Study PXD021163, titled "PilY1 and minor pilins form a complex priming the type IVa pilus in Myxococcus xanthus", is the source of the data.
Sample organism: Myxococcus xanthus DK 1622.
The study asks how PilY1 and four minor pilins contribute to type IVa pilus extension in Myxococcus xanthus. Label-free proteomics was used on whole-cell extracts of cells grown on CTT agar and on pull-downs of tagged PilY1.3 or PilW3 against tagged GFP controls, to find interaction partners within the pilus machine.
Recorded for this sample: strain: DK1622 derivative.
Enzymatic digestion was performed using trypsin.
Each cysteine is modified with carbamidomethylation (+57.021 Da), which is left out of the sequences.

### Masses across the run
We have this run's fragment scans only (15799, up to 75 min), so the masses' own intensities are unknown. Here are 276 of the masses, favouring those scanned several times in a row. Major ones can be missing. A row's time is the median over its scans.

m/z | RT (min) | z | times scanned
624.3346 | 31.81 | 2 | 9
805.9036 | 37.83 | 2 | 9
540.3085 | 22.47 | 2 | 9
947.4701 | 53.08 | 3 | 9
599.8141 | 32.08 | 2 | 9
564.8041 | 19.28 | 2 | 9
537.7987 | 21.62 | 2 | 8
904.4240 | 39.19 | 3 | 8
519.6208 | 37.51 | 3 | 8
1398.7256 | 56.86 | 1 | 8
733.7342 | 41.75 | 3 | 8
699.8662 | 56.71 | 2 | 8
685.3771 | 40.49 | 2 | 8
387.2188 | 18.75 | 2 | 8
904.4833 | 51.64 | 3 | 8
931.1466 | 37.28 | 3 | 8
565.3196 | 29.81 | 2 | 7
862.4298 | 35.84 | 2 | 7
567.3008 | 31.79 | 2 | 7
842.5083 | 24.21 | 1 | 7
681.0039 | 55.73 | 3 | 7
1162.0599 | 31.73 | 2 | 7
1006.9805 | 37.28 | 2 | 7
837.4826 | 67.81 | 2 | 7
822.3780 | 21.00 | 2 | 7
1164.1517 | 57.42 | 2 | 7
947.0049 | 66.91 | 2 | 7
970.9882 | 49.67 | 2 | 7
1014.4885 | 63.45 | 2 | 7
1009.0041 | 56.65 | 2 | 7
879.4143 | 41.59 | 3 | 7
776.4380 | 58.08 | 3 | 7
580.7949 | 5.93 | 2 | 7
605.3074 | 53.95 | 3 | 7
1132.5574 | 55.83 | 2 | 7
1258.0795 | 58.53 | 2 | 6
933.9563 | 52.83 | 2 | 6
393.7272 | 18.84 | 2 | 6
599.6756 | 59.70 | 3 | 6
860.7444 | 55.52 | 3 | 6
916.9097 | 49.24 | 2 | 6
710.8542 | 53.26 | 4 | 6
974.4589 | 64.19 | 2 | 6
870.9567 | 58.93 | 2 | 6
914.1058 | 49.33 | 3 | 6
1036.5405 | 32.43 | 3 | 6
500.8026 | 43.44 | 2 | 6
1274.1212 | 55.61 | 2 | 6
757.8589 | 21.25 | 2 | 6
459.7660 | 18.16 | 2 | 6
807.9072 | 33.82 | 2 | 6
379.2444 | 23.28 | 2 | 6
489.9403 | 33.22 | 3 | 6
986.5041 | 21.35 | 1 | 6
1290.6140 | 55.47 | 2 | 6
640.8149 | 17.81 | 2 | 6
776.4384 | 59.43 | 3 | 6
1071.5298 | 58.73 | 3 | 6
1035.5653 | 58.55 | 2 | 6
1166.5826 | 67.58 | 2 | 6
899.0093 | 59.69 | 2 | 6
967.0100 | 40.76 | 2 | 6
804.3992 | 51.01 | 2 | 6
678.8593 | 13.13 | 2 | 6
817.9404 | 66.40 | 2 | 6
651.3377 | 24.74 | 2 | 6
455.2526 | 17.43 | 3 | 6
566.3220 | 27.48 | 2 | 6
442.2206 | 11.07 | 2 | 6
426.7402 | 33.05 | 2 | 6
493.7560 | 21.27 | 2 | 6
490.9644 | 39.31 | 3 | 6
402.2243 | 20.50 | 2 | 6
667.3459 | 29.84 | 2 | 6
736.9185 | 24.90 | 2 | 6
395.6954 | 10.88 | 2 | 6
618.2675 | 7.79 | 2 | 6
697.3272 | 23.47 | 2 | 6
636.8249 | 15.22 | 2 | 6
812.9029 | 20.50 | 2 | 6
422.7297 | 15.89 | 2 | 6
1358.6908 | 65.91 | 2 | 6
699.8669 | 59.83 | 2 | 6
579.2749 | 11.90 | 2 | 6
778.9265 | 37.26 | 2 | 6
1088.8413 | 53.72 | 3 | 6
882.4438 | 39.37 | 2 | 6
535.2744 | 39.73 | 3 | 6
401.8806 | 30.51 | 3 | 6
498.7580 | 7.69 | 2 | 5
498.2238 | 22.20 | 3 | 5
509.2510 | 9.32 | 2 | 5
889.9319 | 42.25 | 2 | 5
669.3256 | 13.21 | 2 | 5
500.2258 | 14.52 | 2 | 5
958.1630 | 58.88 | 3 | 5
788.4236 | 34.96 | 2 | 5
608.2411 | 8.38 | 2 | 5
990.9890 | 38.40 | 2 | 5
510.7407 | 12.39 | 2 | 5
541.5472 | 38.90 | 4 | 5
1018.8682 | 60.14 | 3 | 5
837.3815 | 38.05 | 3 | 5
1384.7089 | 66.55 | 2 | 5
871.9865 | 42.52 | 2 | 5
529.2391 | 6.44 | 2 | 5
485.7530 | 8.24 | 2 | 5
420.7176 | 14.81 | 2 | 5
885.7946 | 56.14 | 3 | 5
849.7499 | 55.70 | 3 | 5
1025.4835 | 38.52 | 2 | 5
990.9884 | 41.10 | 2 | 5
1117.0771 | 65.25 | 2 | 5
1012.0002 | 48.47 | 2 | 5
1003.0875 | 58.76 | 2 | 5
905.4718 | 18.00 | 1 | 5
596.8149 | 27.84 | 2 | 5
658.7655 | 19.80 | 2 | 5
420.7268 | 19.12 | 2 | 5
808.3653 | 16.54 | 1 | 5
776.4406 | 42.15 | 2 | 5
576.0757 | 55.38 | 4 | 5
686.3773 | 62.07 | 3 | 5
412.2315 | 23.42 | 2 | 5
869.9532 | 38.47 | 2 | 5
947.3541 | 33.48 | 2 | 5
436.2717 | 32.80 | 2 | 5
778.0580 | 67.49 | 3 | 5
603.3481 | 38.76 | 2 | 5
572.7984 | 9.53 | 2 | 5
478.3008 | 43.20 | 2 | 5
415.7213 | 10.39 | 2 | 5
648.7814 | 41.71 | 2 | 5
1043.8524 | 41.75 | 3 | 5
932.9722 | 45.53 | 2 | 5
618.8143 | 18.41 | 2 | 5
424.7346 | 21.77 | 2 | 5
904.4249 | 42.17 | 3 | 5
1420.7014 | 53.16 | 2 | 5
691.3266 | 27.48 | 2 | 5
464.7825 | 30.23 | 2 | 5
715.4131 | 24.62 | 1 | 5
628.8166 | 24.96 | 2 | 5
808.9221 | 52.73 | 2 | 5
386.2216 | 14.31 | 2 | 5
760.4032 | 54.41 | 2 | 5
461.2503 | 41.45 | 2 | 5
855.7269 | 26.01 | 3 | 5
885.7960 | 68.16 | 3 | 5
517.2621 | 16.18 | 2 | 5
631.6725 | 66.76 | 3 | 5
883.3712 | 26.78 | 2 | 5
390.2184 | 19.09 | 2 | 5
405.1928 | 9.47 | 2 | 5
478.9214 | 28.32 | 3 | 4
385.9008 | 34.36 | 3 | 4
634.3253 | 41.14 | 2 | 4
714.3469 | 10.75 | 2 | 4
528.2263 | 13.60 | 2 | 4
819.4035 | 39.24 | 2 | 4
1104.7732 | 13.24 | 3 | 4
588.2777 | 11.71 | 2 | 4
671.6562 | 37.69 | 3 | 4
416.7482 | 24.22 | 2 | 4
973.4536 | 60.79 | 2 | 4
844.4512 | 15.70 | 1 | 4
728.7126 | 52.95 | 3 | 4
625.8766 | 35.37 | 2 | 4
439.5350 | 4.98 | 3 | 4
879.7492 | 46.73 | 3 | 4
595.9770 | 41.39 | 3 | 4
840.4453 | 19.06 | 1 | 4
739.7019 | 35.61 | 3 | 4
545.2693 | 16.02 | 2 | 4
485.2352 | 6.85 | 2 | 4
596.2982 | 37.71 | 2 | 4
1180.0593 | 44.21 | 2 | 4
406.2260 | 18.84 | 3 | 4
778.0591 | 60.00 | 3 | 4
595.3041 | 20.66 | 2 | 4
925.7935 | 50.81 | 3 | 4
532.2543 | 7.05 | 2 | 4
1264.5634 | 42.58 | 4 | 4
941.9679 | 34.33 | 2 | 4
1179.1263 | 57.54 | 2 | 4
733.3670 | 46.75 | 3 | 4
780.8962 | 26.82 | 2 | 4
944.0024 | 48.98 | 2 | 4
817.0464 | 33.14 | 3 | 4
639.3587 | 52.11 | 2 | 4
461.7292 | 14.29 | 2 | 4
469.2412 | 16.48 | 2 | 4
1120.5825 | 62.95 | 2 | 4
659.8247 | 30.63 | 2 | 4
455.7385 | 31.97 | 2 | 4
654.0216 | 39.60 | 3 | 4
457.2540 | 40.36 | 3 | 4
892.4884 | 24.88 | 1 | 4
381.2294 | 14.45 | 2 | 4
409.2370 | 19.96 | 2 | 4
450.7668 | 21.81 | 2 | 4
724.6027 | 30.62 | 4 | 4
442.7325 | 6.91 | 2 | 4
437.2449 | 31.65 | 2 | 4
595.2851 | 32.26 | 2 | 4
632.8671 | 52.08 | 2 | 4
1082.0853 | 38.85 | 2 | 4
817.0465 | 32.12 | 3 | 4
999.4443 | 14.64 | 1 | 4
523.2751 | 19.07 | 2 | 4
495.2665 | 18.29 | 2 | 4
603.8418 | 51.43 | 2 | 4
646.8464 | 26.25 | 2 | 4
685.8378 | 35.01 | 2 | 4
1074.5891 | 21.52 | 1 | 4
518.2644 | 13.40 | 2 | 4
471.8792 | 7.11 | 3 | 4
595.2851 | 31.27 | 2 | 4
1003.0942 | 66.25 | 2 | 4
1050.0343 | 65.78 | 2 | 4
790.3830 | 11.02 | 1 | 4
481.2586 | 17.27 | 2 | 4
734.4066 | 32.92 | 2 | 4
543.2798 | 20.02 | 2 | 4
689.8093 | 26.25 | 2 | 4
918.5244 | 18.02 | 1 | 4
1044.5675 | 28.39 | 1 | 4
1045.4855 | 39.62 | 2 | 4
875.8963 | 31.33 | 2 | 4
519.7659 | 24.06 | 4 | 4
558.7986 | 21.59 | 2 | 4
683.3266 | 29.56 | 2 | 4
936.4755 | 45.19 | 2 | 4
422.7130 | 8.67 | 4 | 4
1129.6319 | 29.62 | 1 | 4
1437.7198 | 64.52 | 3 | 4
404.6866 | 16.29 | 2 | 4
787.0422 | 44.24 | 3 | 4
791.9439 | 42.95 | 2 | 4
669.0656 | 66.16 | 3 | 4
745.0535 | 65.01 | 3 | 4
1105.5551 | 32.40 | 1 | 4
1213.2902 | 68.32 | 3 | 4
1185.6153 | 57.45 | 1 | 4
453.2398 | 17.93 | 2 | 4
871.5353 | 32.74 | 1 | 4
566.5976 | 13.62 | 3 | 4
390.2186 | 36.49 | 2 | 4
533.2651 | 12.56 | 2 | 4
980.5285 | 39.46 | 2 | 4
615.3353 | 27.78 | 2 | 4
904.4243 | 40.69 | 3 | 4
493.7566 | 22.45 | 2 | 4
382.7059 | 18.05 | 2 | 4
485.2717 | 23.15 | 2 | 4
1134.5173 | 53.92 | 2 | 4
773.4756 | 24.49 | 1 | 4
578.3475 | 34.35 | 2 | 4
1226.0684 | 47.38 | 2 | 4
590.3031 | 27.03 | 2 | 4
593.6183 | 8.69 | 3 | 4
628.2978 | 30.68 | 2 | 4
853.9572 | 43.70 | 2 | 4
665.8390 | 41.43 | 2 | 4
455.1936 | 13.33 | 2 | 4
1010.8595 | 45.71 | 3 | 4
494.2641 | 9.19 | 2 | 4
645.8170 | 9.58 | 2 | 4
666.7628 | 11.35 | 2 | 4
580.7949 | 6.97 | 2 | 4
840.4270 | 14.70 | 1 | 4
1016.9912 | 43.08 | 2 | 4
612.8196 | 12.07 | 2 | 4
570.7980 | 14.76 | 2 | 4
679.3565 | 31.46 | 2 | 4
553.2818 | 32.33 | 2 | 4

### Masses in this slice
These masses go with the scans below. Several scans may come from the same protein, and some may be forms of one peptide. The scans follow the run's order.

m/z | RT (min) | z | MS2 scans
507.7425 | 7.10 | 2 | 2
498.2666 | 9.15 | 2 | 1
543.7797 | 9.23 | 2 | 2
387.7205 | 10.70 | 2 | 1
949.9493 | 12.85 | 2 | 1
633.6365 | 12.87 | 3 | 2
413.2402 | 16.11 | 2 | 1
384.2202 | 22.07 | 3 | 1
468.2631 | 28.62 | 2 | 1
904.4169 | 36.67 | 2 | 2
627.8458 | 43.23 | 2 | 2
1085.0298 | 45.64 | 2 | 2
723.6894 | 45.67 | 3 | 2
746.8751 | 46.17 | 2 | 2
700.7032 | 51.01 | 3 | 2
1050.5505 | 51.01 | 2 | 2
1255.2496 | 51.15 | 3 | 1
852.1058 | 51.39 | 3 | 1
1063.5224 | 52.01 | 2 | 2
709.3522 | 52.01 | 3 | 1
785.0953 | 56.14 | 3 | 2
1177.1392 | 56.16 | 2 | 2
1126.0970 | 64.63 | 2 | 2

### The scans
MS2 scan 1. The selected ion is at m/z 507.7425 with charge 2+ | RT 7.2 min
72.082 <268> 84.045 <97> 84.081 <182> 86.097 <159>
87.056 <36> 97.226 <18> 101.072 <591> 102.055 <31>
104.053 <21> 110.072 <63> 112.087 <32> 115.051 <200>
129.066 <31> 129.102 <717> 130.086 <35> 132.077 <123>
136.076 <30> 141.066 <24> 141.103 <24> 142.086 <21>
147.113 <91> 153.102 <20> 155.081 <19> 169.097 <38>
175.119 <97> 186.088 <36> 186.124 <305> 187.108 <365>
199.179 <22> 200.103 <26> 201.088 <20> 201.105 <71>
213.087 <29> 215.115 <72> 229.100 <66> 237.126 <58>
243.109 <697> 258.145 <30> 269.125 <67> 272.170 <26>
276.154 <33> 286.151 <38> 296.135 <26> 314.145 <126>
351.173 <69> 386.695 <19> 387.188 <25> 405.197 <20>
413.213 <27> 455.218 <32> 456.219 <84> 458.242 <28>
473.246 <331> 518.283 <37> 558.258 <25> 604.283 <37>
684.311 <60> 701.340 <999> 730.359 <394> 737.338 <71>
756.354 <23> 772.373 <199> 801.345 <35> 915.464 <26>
Interpretation: GGQAPMPSNR
Assignment confidence: almost certain
From: Small ribosomal subunit protein uS3 (rpsC, Q1D769)
Fragment assignments: 84.045 = immonium Q-NH3, 87.056 = a2, 101.072 = immonium Q, 104.053 = immonium M, 112.087 = immonium R-NH3, 115.051 = b2, 141.103 = int AP-CO, 169.097 = int AP, 175.119 = y1, 186.088 = int GQ, 200.103 = int QA, 201.105 = int PM-CO, 215.115 = a3, 229.100 = int PM, 243.109 = b3, 286.151 = a4, 296.135 = b4-H2O, 314.145 = b4, 351.173 = y6²⁺, 386.695 = y7²⁺, 456.219 = y4-NH3, 473.246 = y4, 604.283 = y5, 684.311 = y6-NH3, 701.340 = y6, 772.373 = y7

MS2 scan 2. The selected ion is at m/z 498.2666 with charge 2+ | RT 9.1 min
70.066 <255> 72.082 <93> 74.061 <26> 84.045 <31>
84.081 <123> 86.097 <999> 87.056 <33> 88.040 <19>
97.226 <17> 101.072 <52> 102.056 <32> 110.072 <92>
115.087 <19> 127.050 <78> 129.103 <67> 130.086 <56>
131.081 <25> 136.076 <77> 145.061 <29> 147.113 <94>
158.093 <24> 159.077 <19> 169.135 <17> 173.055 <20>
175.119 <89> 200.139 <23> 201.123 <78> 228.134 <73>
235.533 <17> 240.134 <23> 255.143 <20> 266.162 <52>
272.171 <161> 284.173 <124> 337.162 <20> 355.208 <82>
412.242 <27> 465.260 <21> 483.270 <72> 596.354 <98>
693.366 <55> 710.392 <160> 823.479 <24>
Interpretation: GDINIQAHK
Assignment confidence: almost certain
From: Adventurous gliding motility protein AglS (aglS, Q1CX96)
Fragment assignments: 84.045 = immonium Q-NH3, 84.081 = immonium K-NH3, 86.097 = immonium L/I, 87.056 = immonium N, 88.040 = immonium D, 101.072 = immonium Q, 110.072 = immonium H, 129.103 = y1-H2O, 130.086 = y1-NH3, 145.061 = a2, 147.113 = y1, 173.055 = b2, 200.139 = int IN-CO, 228.134 = int IN, 266.162 = y2-H2O, 284.173 = y2, 337.162 = int QAH, 355.208 = y3, 412.242 = y7²⁺, 483.270 = y4, 596.354 = y5, 693.366 = y6-NH3, 710.392 = y6, 823.479 = y7

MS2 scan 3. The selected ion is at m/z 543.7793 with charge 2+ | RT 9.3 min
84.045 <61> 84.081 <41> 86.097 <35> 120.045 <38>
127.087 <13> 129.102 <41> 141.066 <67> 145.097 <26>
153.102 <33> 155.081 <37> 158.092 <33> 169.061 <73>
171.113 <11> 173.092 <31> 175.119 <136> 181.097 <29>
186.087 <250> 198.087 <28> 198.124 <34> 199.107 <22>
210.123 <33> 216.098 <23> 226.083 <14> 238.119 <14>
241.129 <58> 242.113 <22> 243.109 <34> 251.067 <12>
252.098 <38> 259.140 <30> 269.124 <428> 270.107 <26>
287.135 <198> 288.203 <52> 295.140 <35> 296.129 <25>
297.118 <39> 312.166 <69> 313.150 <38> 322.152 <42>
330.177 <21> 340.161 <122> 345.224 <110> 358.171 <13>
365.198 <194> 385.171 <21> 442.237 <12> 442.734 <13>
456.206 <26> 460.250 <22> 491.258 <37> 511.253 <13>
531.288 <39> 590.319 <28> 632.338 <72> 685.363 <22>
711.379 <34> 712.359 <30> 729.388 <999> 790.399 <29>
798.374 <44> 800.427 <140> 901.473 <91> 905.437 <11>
Interpretation: ANTAPTADAVR
Assignment confidence: almost certain
From: Kelch motif/HYR domain protein (MXAN_6245, Q1CYZ9)
Fragment assignments: 145.097 = int TA-CO, 155.081 = int TA-H2O, 158.092 = a2, 169.061 = b2-NH3, 171.113 = int AV, 173.092 = int TA, 175.119 = y1, 181.097 = int PT-H2O, 186.087 = b2, 198.087 = int NT-H2O, 199.107 = int PT, 216.098 = int NT, 259.140 = a3, 269.124 = b3-H2O, 270.107 = b3-NH3, 287.135 = b3, 330.177 = a4, 340.161 = b4-H2O, 345.224 = y3, 358.171 = b4, 365.198 = y7²⁺, 385.171 = int PTAD, 442.237 = y4-H2O, 456.206 = int PTADA, 460.250 = y4, 531.288 = y5, 632.338 = y6, 711.379 = y7-H2O, 712.359 = y7-NH3, 729.388 = y7, 800.427 = y8, 901.473 = y9

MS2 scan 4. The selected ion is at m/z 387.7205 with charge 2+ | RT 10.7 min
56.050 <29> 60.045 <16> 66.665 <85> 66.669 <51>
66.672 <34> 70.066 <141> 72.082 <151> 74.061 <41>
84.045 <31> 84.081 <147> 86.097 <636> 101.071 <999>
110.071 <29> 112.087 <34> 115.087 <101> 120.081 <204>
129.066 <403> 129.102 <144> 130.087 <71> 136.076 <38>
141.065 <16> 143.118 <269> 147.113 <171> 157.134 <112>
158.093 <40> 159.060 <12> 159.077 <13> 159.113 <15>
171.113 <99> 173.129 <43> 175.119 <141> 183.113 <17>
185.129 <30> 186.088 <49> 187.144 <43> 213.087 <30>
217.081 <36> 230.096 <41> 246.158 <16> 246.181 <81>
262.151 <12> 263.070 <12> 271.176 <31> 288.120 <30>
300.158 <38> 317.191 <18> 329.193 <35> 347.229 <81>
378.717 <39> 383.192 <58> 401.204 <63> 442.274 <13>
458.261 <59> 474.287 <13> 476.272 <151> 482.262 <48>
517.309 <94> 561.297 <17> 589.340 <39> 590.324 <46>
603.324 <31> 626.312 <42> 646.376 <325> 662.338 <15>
Interpretation: GAGIETVK
Assignment confidence: almost certain
From: Small ribosomal subunit protein uS3 (rpsC, Q1D769)
Fragment assignments: 72.082 = immonium V, 74.061 = immonium T, 84.045 = immonium E-H2O, 84.081 = immonium K-NH3, 86.097 = immonium L/I, 101.071 = a2, 129.066 = b2, 129.102 = y1-H2O, 130.087 = y1-NH3, 143.118 = int GI-CO, 147.113 = y1, 158.093 = a3, 171.113 = int GI, 186.088 = b3, 246.181 = y2, 300.158 = int GIE, 347.229 = y3, 378.717 = prec-H2O²⁺, 401.204 = int GIET, 458.261 = y4-H2O, 476.272 = y4, 646.376 = y6

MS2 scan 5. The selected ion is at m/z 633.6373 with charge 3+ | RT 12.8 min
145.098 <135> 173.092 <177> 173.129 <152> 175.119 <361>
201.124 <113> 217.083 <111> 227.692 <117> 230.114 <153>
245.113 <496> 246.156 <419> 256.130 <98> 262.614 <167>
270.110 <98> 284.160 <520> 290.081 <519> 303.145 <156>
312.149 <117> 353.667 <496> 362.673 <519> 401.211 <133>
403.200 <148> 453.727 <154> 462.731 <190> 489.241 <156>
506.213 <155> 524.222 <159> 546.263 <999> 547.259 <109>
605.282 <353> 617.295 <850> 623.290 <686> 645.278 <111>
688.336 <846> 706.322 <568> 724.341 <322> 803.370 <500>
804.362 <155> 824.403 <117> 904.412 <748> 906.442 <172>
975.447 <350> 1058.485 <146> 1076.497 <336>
Interpretation: HGNNTVTVTATDAAGNEAR
Assignment confidence: almost certain
From: Kelch motif/HYR domain protein (MXAN_6245, Q1CYZ9)
Fragment assignments: 145.098 = int TA-CO, 173.092 = int TA, 173.129 = int TV-CO, 175.119 = y1, 201.124 = int TV, 217.083 = int TD, 246.156 = y2, 262.614 = b5²⁺, 303.145 = b6-H2O²⁺, 312.149 = b6²⁺, 353.667 = b7-H2O²⁺, 362.673 = b7²⁺, 403.200 = b8-H2O²⁺, 453.727 = b9-H2O²⁺, 462.731 = b9²⁺, 489.241 = y4, 506.213 = b5-H2O, 524.222 = b5, 546.263 = y5, 605.282 = b6-H2O, 617.295 = y6, 623.290 = b6, 688.336 = y7, 706.322 = b7-H2O, 724.341 = b7, 803.370 = y8, 904.412 = y9, 906.442 = b9-H2O, 975.447 = y10, 1058.485 = y11-H2O, 1076.497 = y11

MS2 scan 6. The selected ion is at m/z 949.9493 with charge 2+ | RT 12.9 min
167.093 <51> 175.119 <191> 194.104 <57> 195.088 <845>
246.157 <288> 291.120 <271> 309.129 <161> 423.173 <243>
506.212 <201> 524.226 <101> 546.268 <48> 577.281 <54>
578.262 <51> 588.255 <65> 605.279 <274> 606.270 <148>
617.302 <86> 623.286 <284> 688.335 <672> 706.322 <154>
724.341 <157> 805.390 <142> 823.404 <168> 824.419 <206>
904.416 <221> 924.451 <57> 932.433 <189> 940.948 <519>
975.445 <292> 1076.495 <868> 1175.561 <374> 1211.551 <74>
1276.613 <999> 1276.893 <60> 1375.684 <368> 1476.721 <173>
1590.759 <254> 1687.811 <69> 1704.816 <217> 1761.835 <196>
Same neutral mass as scan 5, at another charge and at about the same time. Recurring here: scan 5's y1, y2, y5, y6, y7, y9, y10 and y11.
Interpretation: HGNNTVTVTATDAAGNEAR
Assignment confidence: almost certain
From: Kelch motif/HYR domain protein (MXAN_6245, Q1CYZ9)
Fragment assignments: 167.093 = a2, 175.119 = y1, 195.088 = b2, 246.157 = y2, 291.120 = b3-H2O, 309.129 = b3, 423.173 = b4, 506.212 = b5-H2O, 524.226 = b5, 546.268 = y5, 605.279 = b6-H2O, 606.270 = b6-NH3, 617.302 = y6, 623.286 = b6, 688.335 = y7, 706.322 = b7-H2O, 724.341 = b7, 805.390 = b8-H2O, 823.404 = b8, 904.416 = y9, 924.451 = b9, 940.948 = prec-H2O²⁺, 975.445 = y10, 1076.495 = y11, 1175.561 = y12, 1211.551 = b12, 1276.613 = y13, 1375.684 = y14, 1476.721 = y15, 1590.759 = y16, 1687.811 = y17-NH3, 1704.816 = y17, 1761.835 = y18

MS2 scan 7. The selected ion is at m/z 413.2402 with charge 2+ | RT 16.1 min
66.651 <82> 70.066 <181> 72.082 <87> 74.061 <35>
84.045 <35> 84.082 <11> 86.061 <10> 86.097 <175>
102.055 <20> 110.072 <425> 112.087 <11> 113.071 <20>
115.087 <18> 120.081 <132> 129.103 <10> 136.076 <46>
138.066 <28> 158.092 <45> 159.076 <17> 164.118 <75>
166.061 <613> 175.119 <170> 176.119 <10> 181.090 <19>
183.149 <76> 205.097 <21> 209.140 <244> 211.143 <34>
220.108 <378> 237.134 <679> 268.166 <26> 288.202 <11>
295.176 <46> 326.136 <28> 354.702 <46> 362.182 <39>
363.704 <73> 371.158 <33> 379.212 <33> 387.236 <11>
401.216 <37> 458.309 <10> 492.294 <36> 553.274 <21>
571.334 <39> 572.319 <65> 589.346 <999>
Interpretation: VHPIGFR
Assignment confidence: almost certain
From: Small ribosomal subunit protein uS3 (rpsC, Q1D769)
Fragment assignments: 70.066 = immonium P, 72.082 = immonium V, 86.097 = immonium L/I, 110.072 = immonium H, 112.087 = immonium R-NH3, 120.081 = immonium F, 158.092 = y1-NH3, 175.119 = y1, 183.149 = int PI-CO, 205.097 = int GF, 209.140 = a2, 211.143 = int PI, 237.134 = b2, 268.166 = int PIG, 295.176 = y5²⁺, 362.182 = y3-NH3, 363.704 = y6²⁺, 379.212 = y3, 492.294 = y4, 572.319 = y5-NH3, 589.346 = y5

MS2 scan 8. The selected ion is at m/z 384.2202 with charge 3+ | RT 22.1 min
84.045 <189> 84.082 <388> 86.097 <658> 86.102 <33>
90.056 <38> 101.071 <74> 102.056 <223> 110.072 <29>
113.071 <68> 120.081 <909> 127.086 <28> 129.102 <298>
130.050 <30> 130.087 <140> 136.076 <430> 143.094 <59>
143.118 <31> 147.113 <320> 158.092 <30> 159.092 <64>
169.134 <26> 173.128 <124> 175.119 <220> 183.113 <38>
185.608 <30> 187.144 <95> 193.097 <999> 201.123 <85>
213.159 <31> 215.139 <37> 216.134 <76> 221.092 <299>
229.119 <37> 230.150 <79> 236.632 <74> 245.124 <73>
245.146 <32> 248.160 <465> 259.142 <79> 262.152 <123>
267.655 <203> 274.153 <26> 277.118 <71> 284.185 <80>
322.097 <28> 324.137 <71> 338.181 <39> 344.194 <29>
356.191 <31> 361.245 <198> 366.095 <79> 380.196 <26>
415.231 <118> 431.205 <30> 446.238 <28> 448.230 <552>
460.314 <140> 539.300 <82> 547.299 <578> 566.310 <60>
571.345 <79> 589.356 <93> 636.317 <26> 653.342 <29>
Interpretation: SKQAFEVLTK
Assignment confidence: almost certain
From: Large ribosomal subunit protein uL4 (rplD, Q1D774)
Fragment assignments: 84.045 = immonium E-H2O, 84.082 = immonium K-NH3, 86.097 = immonium L/I, 101.071 = immonium Q, 102.056 = immonium E, 120.081 = immonium F, 129.102 = y1-H2O, 130.087 = y1-NH3, 147.113 = y1, 216.134 = b2, 230.150 = y2-H2O, 248.160 = y2, 344.194 = b3, 361.245 = y3, 415.231 = b4, 460.314 = y4, 571.345 = y5-H2O, 589.356 = y5

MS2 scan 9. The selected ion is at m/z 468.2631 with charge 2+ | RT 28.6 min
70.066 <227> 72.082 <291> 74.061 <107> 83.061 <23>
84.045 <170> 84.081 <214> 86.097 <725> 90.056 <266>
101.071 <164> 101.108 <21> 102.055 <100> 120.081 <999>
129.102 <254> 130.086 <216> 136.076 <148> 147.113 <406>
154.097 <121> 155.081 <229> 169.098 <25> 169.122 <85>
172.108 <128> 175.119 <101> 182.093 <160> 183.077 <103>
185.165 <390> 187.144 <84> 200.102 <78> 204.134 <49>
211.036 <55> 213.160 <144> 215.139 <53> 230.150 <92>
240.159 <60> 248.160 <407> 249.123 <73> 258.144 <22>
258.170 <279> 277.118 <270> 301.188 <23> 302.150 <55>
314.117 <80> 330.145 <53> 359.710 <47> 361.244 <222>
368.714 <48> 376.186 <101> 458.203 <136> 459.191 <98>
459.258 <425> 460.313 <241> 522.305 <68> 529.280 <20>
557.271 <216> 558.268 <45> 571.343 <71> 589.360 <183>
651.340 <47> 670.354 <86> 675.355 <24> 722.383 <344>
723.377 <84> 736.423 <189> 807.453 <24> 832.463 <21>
Against scan 8, this peptide measures about 215.13 Da lighter. The peaks in common include scan 8's y1, y2, y3, y4 and y5. Shifted by that mass: that scan's b4 to 200.102 (b2 here).
Interpretation: QAFEVLTK
Assignment confidence: almost certain
From: Large ribosomal subunit protein uL4 (rplD, Q1D774)
Fragment assignments: 72.082 = immonium V, 74.061 = immonium T, 84.045 = immonium E-H2O, 84.081 = immonium K-NH3, 86.097 = immonium L/I, 101.071 = a1, 101.108 = immonium K, 102.055 = immonium E, 120.081 = immonium F, 129.102 = y1-H2O, 130.086 = y1-NH3, 147.113 = y1, 172.108 = a2, 182.093 = b2-H2O, 183.077 = b2-NH3, 185.165 = int VL-CO, 187.144 = int LT-CO, 200.102 = b2, 213.160 = int VL, 215.139 = int LT, 230.150 = y2-H2O, 248.160 = y2, 249.123 = int FE-CO, 277.118 = int FE, 330.145 = b3-NH3, 359.710 = y6-H2O²⁺, 361.244 = y3, 368.714 = y6²⁺, 376.186 = int FEV, 458.203 = b4-H2O, 459.191 = b4-NH3, 459.258 = prec-H2O²⁺, 460.313 = y4, 557.271 = b5-H2O, 571.343 = y5-H2O, 589.360 = y5, 670.354 = b6-H2O, 736.423 = y6, 807.453 = y7

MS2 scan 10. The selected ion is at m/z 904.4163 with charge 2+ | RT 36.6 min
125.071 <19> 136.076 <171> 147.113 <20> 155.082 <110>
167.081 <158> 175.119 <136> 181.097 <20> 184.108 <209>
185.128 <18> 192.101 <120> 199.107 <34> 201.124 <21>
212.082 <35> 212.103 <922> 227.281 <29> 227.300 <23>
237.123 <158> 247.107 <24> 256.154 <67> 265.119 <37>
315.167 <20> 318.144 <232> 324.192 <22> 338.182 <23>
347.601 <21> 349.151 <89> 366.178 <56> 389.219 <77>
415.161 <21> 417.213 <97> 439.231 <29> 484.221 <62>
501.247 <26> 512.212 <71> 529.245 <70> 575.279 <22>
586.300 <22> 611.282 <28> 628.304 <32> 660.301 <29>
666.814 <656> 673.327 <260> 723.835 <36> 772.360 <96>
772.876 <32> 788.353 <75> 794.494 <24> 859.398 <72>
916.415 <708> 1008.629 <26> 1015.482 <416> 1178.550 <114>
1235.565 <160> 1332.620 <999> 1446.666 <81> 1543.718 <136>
Interpretation: YTPNPGYVGADSFTYR
Assignment confidence: almost certain
From: Kelch motif/HYR domain protein (MXAN_6245, Q1CYZ9)
Fragment assignments: 136.076 = immonium Y, 155.082 = int PG, 175.119 = y1, 181.097 = int TP-H2O, 184.108 = int PN-CO, 199.107 = int TP, 212.103 = int PN, 237.123 = a2, 247.107 = b2-H2O, 265.119 = b2, 318.144 = int PGY, 338.182 = y2, 366.178 = int PNPG, 417.213 = int PGYV, 439.231 = y3, 586.300 = y4, 628.304 = int PNPGYV, 666.814 = y12²⁺, 673.327 = y5, 723.835 = y13²⁺, 772.360 = y14²⁺, 788.353 = y6, 859.398 = y7, 916.415 = y8, 1015.482 = y9, 1178.550 = y10, 1235.565 = y11, 1332.620 = y12, 1446.666 = y13, 1543.718 = y14

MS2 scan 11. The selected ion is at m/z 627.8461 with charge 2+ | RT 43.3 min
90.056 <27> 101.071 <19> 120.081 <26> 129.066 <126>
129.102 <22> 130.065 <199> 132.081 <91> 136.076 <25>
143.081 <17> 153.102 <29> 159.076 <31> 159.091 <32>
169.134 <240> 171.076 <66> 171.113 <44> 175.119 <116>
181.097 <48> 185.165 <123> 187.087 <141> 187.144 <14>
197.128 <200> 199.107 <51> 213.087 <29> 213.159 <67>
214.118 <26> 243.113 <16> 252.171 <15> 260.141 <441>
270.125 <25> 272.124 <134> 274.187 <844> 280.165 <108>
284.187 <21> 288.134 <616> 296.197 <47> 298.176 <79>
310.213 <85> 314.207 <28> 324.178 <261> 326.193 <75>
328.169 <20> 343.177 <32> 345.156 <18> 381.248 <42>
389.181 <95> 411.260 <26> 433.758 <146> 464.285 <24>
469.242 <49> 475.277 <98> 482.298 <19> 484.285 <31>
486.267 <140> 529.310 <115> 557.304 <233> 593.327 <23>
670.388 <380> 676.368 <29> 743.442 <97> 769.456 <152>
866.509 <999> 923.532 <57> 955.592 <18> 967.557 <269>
Interpretation: TWTPVIAPDVR
Assignment confidence: almost certain
From: Kelch motif/HYR domain protein (MXAN_6245, Q1CYZ9)
Fragment assignments: 159.091 = immonium W, 169.134 = int PV-CO, 171.113 = int TP-CO, 175.119 = y1, 181.097 = int TP-H2O, 185.165 = int VI-CO, 197.128 = int PV, 199.107 = int TP, 213.087 = int PD, 213.159 = int VI, 260.141 = a2, 270.125 = b2-H2O, 274.187 = y2, 280.165 = int TPV-H2O, 288.134 = b2, 298.176 = int TPV, 310.213 = int PVI, 381.248 = int PVIA, 389.181 = b3, 411.260 = int TPVI, 433.758 = y8²⁺, 469.242 = y4-NH3, 475.277 = y9-H2O²⁺, 484.285 = y9²⁺, 486.267 = y4, 557.304 = y5, 593.327 = int PVIAPD, 670.388 = y6, 769.456 = y7, 866.509 = y8, 967.557 = y9

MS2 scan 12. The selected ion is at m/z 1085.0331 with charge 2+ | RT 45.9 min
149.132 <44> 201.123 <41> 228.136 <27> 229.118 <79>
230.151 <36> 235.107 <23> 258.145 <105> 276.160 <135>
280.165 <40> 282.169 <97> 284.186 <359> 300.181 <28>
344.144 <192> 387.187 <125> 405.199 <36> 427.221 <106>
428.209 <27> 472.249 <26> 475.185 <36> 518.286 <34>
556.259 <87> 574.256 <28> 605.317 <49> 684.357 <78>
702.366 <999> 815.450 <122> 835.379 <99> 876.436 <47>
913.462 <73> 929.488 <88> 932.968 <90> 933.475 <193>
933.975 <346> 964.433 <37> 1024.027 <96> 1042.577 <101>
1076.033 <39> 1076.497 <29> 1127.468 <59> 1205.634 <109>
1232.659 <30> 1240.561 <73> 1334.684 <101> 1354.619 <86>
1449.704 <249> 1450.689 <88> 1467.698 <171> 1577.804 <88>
Interpretation: VEDFTKDEYLNIPSLEEK
Assignment confidence: almost certain
From: Adventurous gliding motility protein AglS (aglS, Q1CX96)
Fragment assignments: 201.123 = a2, 228.136 = int LN, 229.118 = b2, 230.151 = int TK, 258.145 = y2-H2O, 276.160 = y2, 344.144 = b3, 387.187 = y3-H2O, 405.199 = y3, 427.221 = int PSLE, 518.286 = y4, 556.259 = int PSLEE, 574.256 = b5-H2O, 605.317 = y5, 684.357 = y6-H2O, 702.366 = y6, 815.450 = y7, 835.379 = b7, 913.462 = y15²⁺, 929.488 = y8, 964.433 = b8, 1042.577 = y9, 1076.033 = prec-H2O²⁺, 1127.468 = b9, 1205.634 = y10, 1240.561 = b10, 1334.684 = y11, 1354.619 = b11, 1449.704 = y12, 1450.689 = b12-NH3, 1467.698 = b12, 1577.804 = y13

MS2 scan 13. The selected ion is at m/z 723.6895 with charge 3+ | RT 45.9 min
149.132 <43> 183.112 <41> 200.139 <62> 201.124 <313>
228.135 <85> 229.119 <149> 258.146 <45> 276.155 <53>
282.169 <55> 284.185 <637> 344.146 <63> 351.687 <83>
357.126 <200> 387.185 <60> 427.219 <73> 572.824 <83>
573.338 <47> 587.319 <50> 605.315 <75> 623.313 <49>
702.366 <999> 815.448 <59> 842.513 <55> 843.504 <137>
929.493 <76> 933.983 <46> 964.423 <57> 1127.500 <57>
The same neutral mass as scan 12, in a different charge state and at about the same time. Recurring here: scan 12's b2, b3, b8, y2, y5, y6, y7 and y8.
Interpretation: VEDFTKDEYLNIPSLEEK
Assignment confidence: almost certain
From: Adventurous gliding motility protein AglS (aglS, Q1CX96)
Fragment assignments: 200.139 = int LN-CO, 201.124 = a2, 228.135 = int LN, 229.119 = b2, 258.146 = y2-H2O, 276.155 = y2, 344.146 = b3, 351.687 = y6²⁺, 387.185 = y3-H2O, 427.219 = int PSLE, 605.315 = y5, 702.366 = y6, 815.448 = y7, 929.493 = y8, 964.423 = b8, 1127.500 = b9

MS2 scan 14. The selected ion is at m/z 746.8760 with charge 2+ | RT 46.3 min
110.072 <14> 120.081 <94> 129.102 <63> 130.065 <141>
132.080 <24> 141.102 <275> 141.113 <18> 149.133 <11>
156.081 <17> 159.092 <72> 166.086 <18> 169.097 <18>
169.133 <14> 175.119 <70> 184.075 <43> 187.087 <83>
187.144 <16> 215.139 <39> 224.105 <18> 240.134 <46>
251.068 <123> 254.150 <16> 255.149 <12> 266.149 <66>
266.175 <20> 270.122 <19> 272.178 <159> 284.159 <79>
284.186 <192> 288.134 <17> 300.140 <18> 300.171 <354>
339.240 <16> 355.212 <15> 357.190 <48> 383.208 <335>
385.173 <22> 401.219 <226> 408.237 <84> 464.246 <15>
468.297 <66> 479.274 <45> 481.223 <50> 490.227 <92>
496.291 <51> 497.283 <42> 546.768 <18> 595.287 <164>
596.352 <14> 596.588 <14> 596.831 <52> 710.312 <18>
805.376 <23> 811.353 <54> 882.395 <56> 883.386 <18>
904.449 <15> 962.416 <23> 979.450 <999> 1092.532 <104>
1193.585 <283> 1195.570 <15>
Interpretation: LWTLPATDMSTTR
Assignment confidence: almost certain
From: Kelch motif/HYR domain protein (MXAN_6245, Q1CYZ9)
Fragment assignments: 141.102 = int PA-CO, 159.092 = immonium W, 169.097 = int PA, 175.119 = y1, 187.144 = int TL-CO, 215.139 = int TL, 270.122 = int WT-H2O, 272.178 = a2, 288.134 = int WT, 300.171 = b2, 383.208 = b3-H2O, 385.173 = int PATD, 401.219 = b3, 464.246 = y4, 481.223 = y9-H2O²⁺, 490.227 = y9²⁺, 496.291 = b4-H2O, 546.768 = y10²⁺, 595.287 = y5, 710.312 = y6, 811.353 = y7, 882.395 = y8, 962.416 = y9-NH3, 979.450 = y9, 1092.532 = y10, 1193.585 = y11

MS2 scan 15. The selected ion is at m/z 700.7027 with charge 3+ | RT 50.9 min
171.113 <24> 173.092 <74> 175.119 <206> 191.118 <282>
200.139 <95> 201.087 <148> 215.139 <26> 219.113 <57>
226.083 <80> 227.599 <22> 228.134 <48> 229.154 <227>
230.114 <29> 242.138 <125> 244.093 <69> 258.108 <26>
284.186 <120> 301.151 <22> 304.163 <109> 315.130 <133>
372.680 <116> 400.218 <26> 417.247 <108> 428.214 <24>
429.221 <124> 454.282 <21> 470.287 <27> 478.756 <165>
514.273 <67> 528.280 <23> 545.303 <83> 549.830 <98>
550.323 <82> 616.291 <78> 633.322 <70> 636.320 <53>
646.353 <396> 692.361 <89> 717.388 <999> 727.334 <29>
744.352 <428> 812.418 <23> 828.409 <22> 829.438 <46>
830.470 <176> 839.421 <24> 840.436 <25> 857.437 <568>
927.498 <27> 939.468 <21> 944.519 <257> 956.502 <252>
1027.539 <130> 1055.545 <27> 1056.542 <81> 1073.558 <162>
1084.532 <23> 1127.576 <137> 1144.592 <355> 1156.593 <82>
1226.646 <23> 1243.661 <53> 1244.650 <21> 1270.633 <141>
Interpretation: KAETDAQLVAENIATQLER
Assignment confidence: almost certain
From: Small ribosomal subunit protein uS3 (rpsC, Q1D769)
Fragment assignments: 171.113 = int VA, 173.092 = int AT, 175.119 = y1, 200.139 = b2, 201.087 = int AE, 226.083 = int EN-H2O, 228.134 = int NI, 230.114 = int TQ, 244.093 = int EN, 301.151 = int ATQ, 304.163 = y2, 315.130 = int DAQ, 372.680 = b7²⁺, 400.218 = y3-NH3, 417.247 = y3, 428.214 = int DAQL, 429.221 = b8²⁺, 478.756 = b9²⁺, 514.273 = b10²⁺, 528.280 = y4-NH3, 545.303 = y4, 616.291 = b6, 646.353 = y5, 692.361 = b13²⁺, 717.388 = y6, 727.334 = b7-NH3, 744.352 = b7, 829.438 = a8, 830.470 = y7, 839.421 = b8-H2O, 857.437 = b8, 927.498 = y8-NH3, 939.468 = b9-NH3, 944.519 = y8, 956.502 = b9, 1027.539 = b10, 1055.545 = y9-H2O, 1056.542 = y9-NH3, 1073.558 = y9, 1127.576 = y10-NH3, 1144.592 = y10, 1156.593 = b11, 1226.646 = y11-NH3, 1243.661 = y11, 1270.633 = b12

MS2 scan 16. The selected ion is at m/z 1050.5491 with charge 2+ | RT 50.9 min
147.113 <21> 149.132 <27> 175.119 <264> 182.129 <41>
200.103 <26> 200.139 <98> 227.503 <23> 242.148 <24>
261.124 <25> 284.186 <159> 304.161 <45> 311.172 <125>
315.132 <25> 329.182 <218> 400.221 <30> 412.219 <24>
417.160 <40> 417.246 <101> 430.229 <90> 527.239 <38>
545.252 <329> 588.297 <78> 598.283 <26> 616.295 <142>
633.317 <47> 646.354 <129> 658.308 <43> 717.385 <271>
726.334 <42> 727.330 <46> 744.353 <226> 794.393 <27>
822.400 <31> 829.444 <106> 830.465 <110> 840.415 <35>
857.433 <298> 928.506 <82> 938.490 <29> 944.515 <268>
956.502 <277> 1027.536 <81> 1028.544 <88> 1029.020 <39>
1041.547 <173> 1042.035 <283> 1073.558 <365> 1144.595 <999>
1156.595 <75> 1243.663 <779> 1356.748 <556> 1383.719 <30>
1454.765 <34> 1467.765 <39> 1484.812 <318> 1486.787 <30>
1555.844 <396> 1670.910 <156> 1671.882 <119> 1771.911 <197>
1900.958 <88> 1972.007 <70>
The same neutral mass as scan 15, in a different charge state and at about the same time. Recurring here: scan 15's y3, y5, y6, y7, y8, y9, y10 and y11.
Interpretation: KAETDAQLVAENIATQLER
Assignment confidence: almost certain
From: Small ribosomal subunit protein uS3 (rpsC, Q1D769)
Fragment assignments: 175.119 = y1, 182.129 = b2-H2O, 200.103 = int AQ, 200.139 = b2, 242.148 = int QL, 304.161 = y2, 311.172 = b3-H2O, 315.132 = int DAQ, 329.182 = b3, 400.221 = y3-NH3, 412.219 = b4-H2O, 417.160 = int AETD, 417.246 = y3, 430.229 = b4, 527.239 = b5-H2O, 545.252 = b5, 588.297 = a6, 598.283 = b6-H2O, 616.295 = b6, 646.354 = y5, 717.385 = y6, 726.334 = b7-H2O, 727.330 = b7-NH3, 744.353 = b7, 829.444 = a8, 830.465 = y7, 840.415 = b8-NH3, 857.433 = b8, 928.506 = a9, 938.490 = b9-H2O, 944.515 = y8, 956.502 = b9, 1027.536 = b10, 1028.544 = b10 iso1, 1041.547 = prec-H2O²⁺, 1042.035 = prec-NH3²⁺, 1073.558 = y9, 1144.595 = y10, 1156.595 = b11, 1243.663 = y11, 1356.748 = y12, 1383.719 = b13, 1454.765 = b14, 1467.765 = y13-NH3, 1484.812 = y13, 1555.844 = y14, 1771.911 = y16, 1900.958 = y17, 1972.007 = y18

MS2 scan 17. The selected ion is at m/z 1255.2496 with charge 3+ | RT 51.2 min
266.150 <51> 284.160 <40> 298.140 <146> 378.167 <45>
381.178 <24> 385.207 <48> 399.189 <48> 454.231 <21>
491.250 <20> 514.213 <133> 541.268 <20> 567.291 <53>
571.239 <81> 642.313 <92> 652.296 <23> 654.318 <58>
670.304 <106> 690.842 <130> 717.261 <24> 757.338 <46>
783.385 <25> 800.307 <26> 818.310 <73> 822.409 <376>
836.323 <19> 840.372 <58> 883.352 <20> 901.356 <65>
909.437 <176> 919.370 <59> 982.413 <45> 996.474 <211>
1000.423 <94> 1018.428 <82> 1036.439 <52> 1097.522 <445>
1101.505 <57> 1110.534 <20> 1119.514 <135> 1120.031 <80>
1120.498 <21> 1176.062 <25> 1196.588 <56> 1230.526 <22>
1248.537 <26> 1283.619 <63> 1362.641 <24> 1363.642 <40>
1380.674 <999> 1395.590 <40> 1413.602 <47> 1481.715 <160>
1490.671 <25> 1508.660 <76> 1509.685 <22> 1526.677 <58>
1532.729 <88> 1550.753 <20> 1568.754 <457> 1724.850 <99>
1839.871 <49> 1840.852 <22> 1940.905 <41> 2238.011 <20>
Interpretation: TTSDDASGTTVTFELPEATDGVSTPSVTSSPASGSTFR
Assignment confidence: highly likely
From: Kelch motif/HYR domain protein (MXAN_6245, Q1CYZ9)
Fragment assignments: 266.150 = int PSV-H2O, 284.160 = int PSV, 298.140 = int PEA, 378.167 = int TFE, 385.207 = int VSTP, 399.189 = int PEAT, 491.250 = int TFEL, 514.213 = int PEATD, 567.291 = y5, 642.313 = y13²⁺, 654.318 = y6, 690.842 = y14²⁺, 717.261 = b8-H2O, 818.310 = b9-H2O, 822.409 = y8, 836.323 = b9, 909.437 = y9, 919.370 = b10-H2O, 996.474 = y10, 1018.428 = b11-H2O, 1036.439 = b11, 1097.522 = y11, 1110.534 = y23-H2O²⁺, 1119.514 = y23²⁺, 1176.062 = y24²⁺, 1196.588 = y12, 1283.619 = y13, 1362.641 = y14-H2O, 1363.642 = y14-NH3, 1380.674 = y14, 1395.590 = b14-H2O, 1413.602 = b14, 1481.715 = y15, 1508.660 = b15-H2O, 1526.677 = b15, 1550.753 = y16-H2O, 1568.754 = y16, 1724.850 = y18, 1839.871 = y19, 1940.905 = y20, 2238.011 = y23

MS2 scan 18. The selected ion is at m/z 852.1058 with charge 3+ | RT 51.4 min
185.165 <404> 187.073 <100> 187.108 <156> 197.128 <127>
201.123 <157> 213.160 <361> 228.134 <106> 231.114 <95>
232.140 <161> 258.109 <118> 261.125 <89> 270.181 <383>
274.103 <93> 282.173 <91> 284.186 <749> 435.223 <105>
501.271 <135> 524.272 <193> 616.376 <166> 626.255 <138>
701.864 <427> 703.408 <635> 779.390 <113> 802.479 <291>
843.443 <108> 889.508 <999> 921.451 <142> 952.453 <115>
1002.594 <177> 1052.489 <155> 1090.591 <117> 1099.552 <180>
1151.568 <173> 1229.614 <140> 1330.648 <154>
Interpretation: EVEMHPVVMVSGEQISVSGTIIGR
Assignment confidence: highly likely
From: Adventurous gliding motility protein AglS (aglS, Q1CX96)
Fragment assignments: 187.073 = int GE, 187.108 = int VS, 197.128 = int PV, 201.123 = a2, 231.114 = int VM, 232.140 = y2, 258.109 = int EQ, 274.103 = int SGE, 616.376 = y6, 626.255 = b5, 703.408 = y7, 802.479 = y8, 889.508 = y9, 921.451 = b8, 1002.594 = y10, 1052.489 = b9, 1151.568 = b10

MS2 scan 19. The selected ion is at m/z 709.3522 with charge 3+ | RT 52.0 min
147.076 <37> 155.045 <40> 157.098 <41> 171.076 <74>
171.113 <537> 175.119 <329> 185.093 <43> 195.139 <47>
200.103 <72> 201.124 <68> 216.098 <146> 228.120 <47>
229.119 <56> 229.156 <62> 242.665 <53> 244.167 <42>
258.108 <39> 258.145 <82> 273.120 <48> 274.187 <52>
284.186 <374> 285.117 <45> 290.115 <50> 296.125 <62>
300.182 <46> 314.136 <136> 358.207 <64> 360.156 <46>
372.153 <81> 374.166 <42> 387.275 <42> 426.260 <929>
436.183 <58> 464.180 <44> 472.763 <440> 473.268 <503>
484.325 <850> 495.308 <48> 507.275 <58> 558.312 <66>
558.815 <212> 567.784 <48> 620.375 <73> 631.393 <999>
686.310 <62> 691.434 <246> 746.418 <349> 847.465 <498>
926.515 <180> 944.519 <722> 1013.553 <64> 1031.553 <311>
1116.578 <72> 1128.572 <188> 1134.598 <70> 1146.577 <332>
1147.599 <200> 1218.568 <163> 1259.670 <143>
Interpretation: GISGASSGSYLDSPTDFPLVR
Assignment confidence: almost certain
From: Kelch motif/HYR domain protein (MXAN_6245, Q1CYZ9)
Fragment assignments: 157.098 = int SP-CO, 171.113 = b2, 175.119 = y1, 185.093 = int SP, 201.124 = int IS, 216.098 = int SGA, 229.119 = int LD, 242.665 = y4²⁺, 258.145 = b3, 274.187 = y2, 296.125 = int PTD-H2O, 314.136 = int PTD, 360.156 = int DFP, 387.275 = y3, 472.763 = y8²⁺, 473.268 = y8²⁺ iso1, 484.325 = y4, 507.275 = y9-H2O²⁺, 631.393 = y5, 686.310 = b9-H2O, 746.418 = y6, 847.465 = y7, 926.515 = y8-H2O, 944.519 = y8, 1031.553 = y9, 1128.572 = y10-H2O, 1146.577 = y10, 1259.670 = y11

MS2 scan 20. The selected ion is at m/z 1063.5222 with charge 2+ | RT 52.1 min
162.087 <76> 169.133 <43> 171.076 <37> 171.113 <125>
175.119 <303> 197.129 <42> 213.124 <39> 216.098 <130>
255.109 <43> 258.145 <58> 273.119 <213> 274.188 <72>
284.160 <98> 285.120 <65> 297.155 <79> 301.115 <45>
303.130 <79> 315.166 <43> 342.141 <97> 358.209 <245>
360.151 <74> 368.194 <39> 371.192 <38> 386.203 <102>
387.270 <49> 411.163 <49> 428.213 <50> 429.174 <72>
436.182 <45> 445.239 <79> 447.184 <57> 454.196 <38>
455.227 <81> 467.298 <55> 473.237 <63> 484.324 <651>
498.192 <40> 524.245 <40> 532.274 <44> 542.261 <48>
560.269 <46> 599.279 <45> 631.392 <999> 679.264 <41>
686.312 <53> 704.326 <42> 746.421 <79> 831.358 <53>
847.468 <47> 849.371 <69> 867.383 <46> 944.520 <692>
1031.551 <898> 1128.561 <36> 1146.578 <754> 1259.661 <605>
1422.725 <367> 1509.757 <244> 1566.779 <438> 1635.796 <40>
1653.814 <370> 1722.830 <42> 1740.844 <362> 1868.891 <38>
Same neutral mass as scan 19, at another charge and at about the same time. The peaks in common include scan 19's y4, y5, y6, y7, y8, y9, y10 and y11.
Interpretation: GISGASSGSYLDSPTDFPLVR
Assignment confidence: almost certain
From: Kelch motif/HYR domain protein (MXAN_6245, Q1CYZ9)
Fragment assignments: 171.113 = b2, 175.119 = y1, 216.098 = int SGA, 258.145 = b3, 274.188 = y2, 297.155 = b4-H2O, 303.130 = int SGAS, 315.166 = b4, 358.209 = a5, 368.194 = b5-H2O, 386.203 = b5, 387.270 = y3, 445.239 = a6, 455.227 = b6-H2O, 467.298 = y4-NH3, 473.237 = b6, 484.324 = y4, 532.274 = a7, 542.261 = b7-H2O, 560.269 = b7, 599.279 = b8-H2O, 631.392 = y5, 686.312 = b9-H2O, 704.326 = b9, 746.421 = y6, 847.468 = y7, 849.371 = b10-H2O, 867.383 = b10, 944.520 = y8, 1031.551 = y9, 1128.561 = y10-H2O, 1146.578 = y10, 1259.661 = y11, 1422.725 = y12, 1509.757 = y13, 1566.779 = y14, 1635.796 = y15-H2O, 1653.814 = y15, 1722.830 = y16-H2O, 1740.844 = y16, 1868.891 = y18

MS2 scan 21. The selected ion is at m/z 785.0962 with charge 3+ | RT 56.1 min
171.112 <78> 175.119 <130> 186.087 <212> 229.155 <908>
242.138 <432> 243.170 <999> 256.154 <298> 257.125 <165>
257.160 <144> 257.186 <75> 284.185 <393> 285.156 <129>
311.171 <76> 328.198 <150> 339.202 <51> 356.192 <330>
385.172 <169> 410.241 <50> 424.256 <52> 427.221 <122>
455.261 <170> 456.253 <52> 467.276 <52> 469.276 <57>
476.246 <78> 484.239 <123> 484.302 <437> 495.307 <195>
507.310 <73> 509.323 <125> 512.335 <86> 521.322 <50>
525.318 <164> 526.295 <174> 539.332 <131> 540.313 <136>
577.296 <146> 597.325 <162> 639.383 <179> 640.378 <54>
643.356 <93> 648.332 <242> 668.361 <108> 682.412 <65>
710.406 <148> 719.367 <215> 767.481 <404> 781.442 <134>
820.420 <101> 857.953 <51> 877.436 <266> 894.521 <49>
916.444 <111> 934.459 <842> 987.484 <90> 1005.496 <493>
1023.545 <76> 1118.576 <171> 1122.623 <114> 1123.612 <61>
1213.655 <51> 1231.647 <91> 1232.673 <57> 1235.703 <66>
Interpretation: GGAVAVALPTGEVLLAGGTAATTAER
Assignment confidence: almost certain
From: Kelch motif/HYR domain protein (MXAN_6245, Q1CYZ9)
Fragment assignments: 175.119 = y1, 186.087 = b3, 257.160 = a4, 285.156 = b4, 328.198 = a5, 356.192 = b5, 385.172 = int PTGE, 455.261 = b6, 476.246 = y4, 484.239 = int PTGEV, 526.295 = b7, 577.296 = y5, 597.325 = int PTGEVL, 639.383 = b8, 648.332 = y6, 719.367 = y7, 820.420 = y8, 857.953 = y18²⁺, 877.436 = y9, 916.444 = y10-H2O, 934.459 = y10, 987.484 = y11-H2O, 1005.496 = y11, 1023.545 = b12, 1118.576 = y12, 1122.623 = b13, 1213.655 = y13-H2O, 1235.703 = b14

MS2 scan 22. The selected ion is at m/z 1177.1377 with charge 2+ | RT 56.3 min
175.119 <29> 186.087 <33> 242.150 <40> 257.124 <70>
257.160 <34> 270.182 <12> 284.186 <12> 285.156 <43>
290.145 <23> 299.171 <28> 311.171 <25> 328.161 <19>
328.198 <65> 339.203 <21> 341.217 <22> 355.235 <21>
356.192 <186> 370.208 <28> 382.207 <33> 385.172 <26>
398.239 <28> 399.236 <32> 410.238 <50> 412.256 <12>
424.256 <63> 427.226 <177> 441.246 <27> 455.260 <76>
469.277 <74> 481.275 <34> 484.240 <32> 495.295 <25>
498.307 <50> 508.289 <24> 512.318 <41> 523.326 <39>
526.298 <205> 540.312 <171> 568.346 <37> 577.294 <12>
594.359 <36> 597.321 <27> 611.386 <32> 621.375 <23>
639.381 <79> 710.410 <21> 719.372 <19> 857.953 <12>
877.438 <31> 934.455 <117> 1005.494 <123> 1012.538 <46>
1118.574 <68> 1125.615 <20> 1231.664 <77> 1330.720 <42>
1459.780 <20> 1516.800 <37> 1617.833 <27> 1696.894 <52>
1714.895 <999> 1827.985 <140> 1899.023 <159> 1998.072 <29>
The same neutral mass as scan 21, in a different charge state and at about the same time. Shared peaks include that scan's y1, y5, y7, y9, y10, y11, y12 and y18²⁺.
Interpretation: GGAVAVALPTGEVLLAGGTAATTAER
Assignment confidence: almost certain
From: Kelch motif/HYR domain protein (MXAN_6245, Q1CYZ9)
Fragment assignments: 175.119 = y1, 186.087 = b3, 242.150 = int AVA, 257.160 = a4, 270.182 = int VAV, 285.156 = b4, 299.171 = int GAVA, 328.198 = a5, 341.217 = int AVAV, 355.235 = int AVAL, 356.192 = b5, 385.172 = int PTGE, 455.260 = b6, 484.240 = int PTGEV, 498.307 = a7, 508.289 = b7-H2O, 526.298 = b7, 577.294 = y5, 597.321 = int PTGEVL, 611.386 = a8, 621.375 = b8-H2O, 639.381 = b8, 719.372 = y7, 857.953 = y18²⁺, 877.438 = y9, 934.455 = y10, 1005.494 = y11, 1118.574 = y12, 1231.664 = y13, 1330.720 = y14, 1459.780 = y15, 1516.800 = y16, 1617.833 = y17, 1696.894 = y18-H2O, 1714.895 = y18, 1827.985 = y19, 1899.023 = y20, 1998.072 = y21

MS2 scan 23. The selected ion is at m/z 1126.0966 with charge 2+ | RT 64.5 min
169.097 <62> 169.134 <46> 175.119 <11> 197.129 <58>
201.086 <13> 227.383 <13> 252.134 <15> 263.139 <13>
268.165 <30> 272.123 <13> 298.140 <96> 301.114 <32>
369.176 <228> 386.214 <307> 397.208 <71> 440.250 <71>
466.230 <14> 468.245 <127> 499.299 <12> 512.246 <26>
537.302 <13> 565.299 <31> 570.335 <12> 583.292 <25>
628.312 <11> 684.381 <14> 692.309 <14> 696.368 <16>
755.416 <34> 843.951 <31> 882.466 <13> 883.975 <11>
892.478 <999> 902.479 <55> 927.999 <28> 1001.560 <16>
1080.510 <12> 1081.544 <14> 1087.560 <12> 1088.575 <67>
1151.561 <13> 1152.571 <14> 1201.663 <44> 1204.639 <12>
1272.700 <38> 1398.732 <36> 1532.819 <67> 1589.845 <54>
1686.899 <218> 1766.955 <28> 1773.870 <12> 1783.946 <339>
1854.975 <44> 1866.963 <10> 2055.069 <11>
Interpretation: VPAEAPPGPYALSVFANAIPGGR
Assignment confidence: almost certain
From: Kelch motif/HYR domain protein (MXAN_6245, Q1CYZ9)
Fragment assignments: 169.097 = int PA, 169.134 = a2, 175.119 = y1, 197.129 = b2, 201.086 = int AE, 252.134 = int PPG, 268.165 = b3, 272.123 = int AEA, 298.140 = int PAE, 369.176 = int PAEA, 386.214 = y4, 397.208 = b4, 440.250 = a5, 466.230 = int PAEAP, 468.245 = b5, 499.299 = y5, 512.246 = int PPGPY, 537.302 = a6, 565.299 = b6, 570.335 = y6, 684.381 = y7, 755.416 = y8, 843.951 = y17²⁺, 883.975 = y18-NH3²⁺, 892.478 = y18²⁺, 902.479 = y9, 927.999 = y19²⁺, 1001.560 = y10, 1088.575 = y11, 1201.663 = y12, 1272.700 = y13, 1532.819 = y15, 1589.845 = y16, 1686.899 = y17, 1783.946 = y18, 1854.975 = y19, 2055.069 = y21

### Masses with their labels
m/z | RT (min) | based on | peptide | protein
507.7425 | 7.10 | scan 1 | GGQAPMPSNR | rpsC
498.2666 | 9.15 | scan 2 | GDINIQAHK | aglS
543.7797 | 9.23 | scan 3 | ANTAPTADAVR | Kelch motif/HYR domain protein (Q1CYZ9)
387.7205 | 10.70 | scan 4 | GAGIETVK | rpsC
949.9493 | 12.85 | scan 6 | HGNNTVTVTATDAAGNEAR | Kelch motif/HYR domain protein (Q1CYZ9)
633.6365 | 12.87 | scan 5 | HGNNTVTVTATDAAGNEAR | Kelch motif/HYR domain protein (Q1CYZ9)
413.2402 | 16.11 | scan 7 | VHPIGFR | rpsC
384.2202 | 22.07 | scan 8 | SKQAFEVLTK | rplD
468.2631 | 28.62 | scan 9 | QAFEVLTK | rplD
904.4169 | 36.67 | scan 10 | YTPNPGYVGADSFTYR | Kelch motif/HYR domain protein (Q1CYZ9)
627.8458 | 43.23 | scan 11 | TWTPVIAPDVR | Kelch motif/HYR domain protein (Q1CYZ9)
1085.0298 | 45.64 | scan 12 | VEDFTKDEYLNIPSLEEK | aglS
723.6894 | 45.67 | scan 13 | VEDFTKDEYLNIPSLEEK | aglS
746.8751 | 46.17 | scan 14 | LWTLPATDMSTTR | Kelch motif/HYR domain protein (Q1CYZ9)
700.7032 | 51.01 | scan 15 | KAETDAQLVAENIATQLER | rpsC
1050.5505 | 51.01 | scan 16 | KAETDAQLVAENIATQLER | rpsC
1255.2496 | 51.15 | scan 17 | TTSDDASGTTVTFELPEATDGVSTPSVTSSPASGSTFR | Kelch motif/HYR domain protein (Q1CYZ9)
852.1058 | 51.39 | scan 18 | EVEMHPVVMVSGEQISVSGTIIGR | aglS
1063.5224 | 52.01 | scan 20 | GISGASSGSYLDSPTDFPLVR | Kelch motif/HYR domain protein (Q1CYZ9)
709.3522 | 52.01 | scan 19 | GISGASSGSYLDSPTDFPLVR | Kelch motif/HYR domain protein (Q1CYZ9)
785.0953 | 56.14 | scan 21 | GGAVAVALPTGEVLLAGGTAATTAER | Kelch motif/HYR domain protein (Q1CYZ9)
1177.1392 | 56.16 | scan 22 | GGAVAVALPTGEVLLAGGTAATTAER | Kelch motif/HYR domain protein (Q1CYZ9)
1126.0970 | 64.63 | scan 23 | VPAEAPPGPYALSVFANAIPGGR | Kelch motif/HYR domain protein (Q1CYZ9)

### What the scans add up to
- Scans 1, 4, 7, 15 and 16: 4 peptides of Small ribosomal subunit protein uS3 (rpsC, Q1D769). These scans cover residues 5-11, 80-87, 107-125 and 211-220 of its 220 residues.
- Scans 2, 12, 13 and 18: 3 peptides of Adventurous gliding motility protein AglS (aglS, Q1CX96). These scans cover residues 77-118 and 142-150 of its 194 residues.
- Scans 3, 5, 6, 10, 11, 14, 17, 19, 20, 21, 22 and 23: 9 peptides of Kelch motif/HYR domain protein (MXAN_6245, Q1CYZ9). These scans cover residues 903-939, 974-994, 1003-1015, 1020-1042, 1048-1058, 1104-1119 and 1232-1288 of its 1339 residues.
- Scans 8 and 9: 2 peptides of Large ribosomal subunit protein uL4 (rplD, Q1D774). These scans cover residues 136-145 of its 207 residues.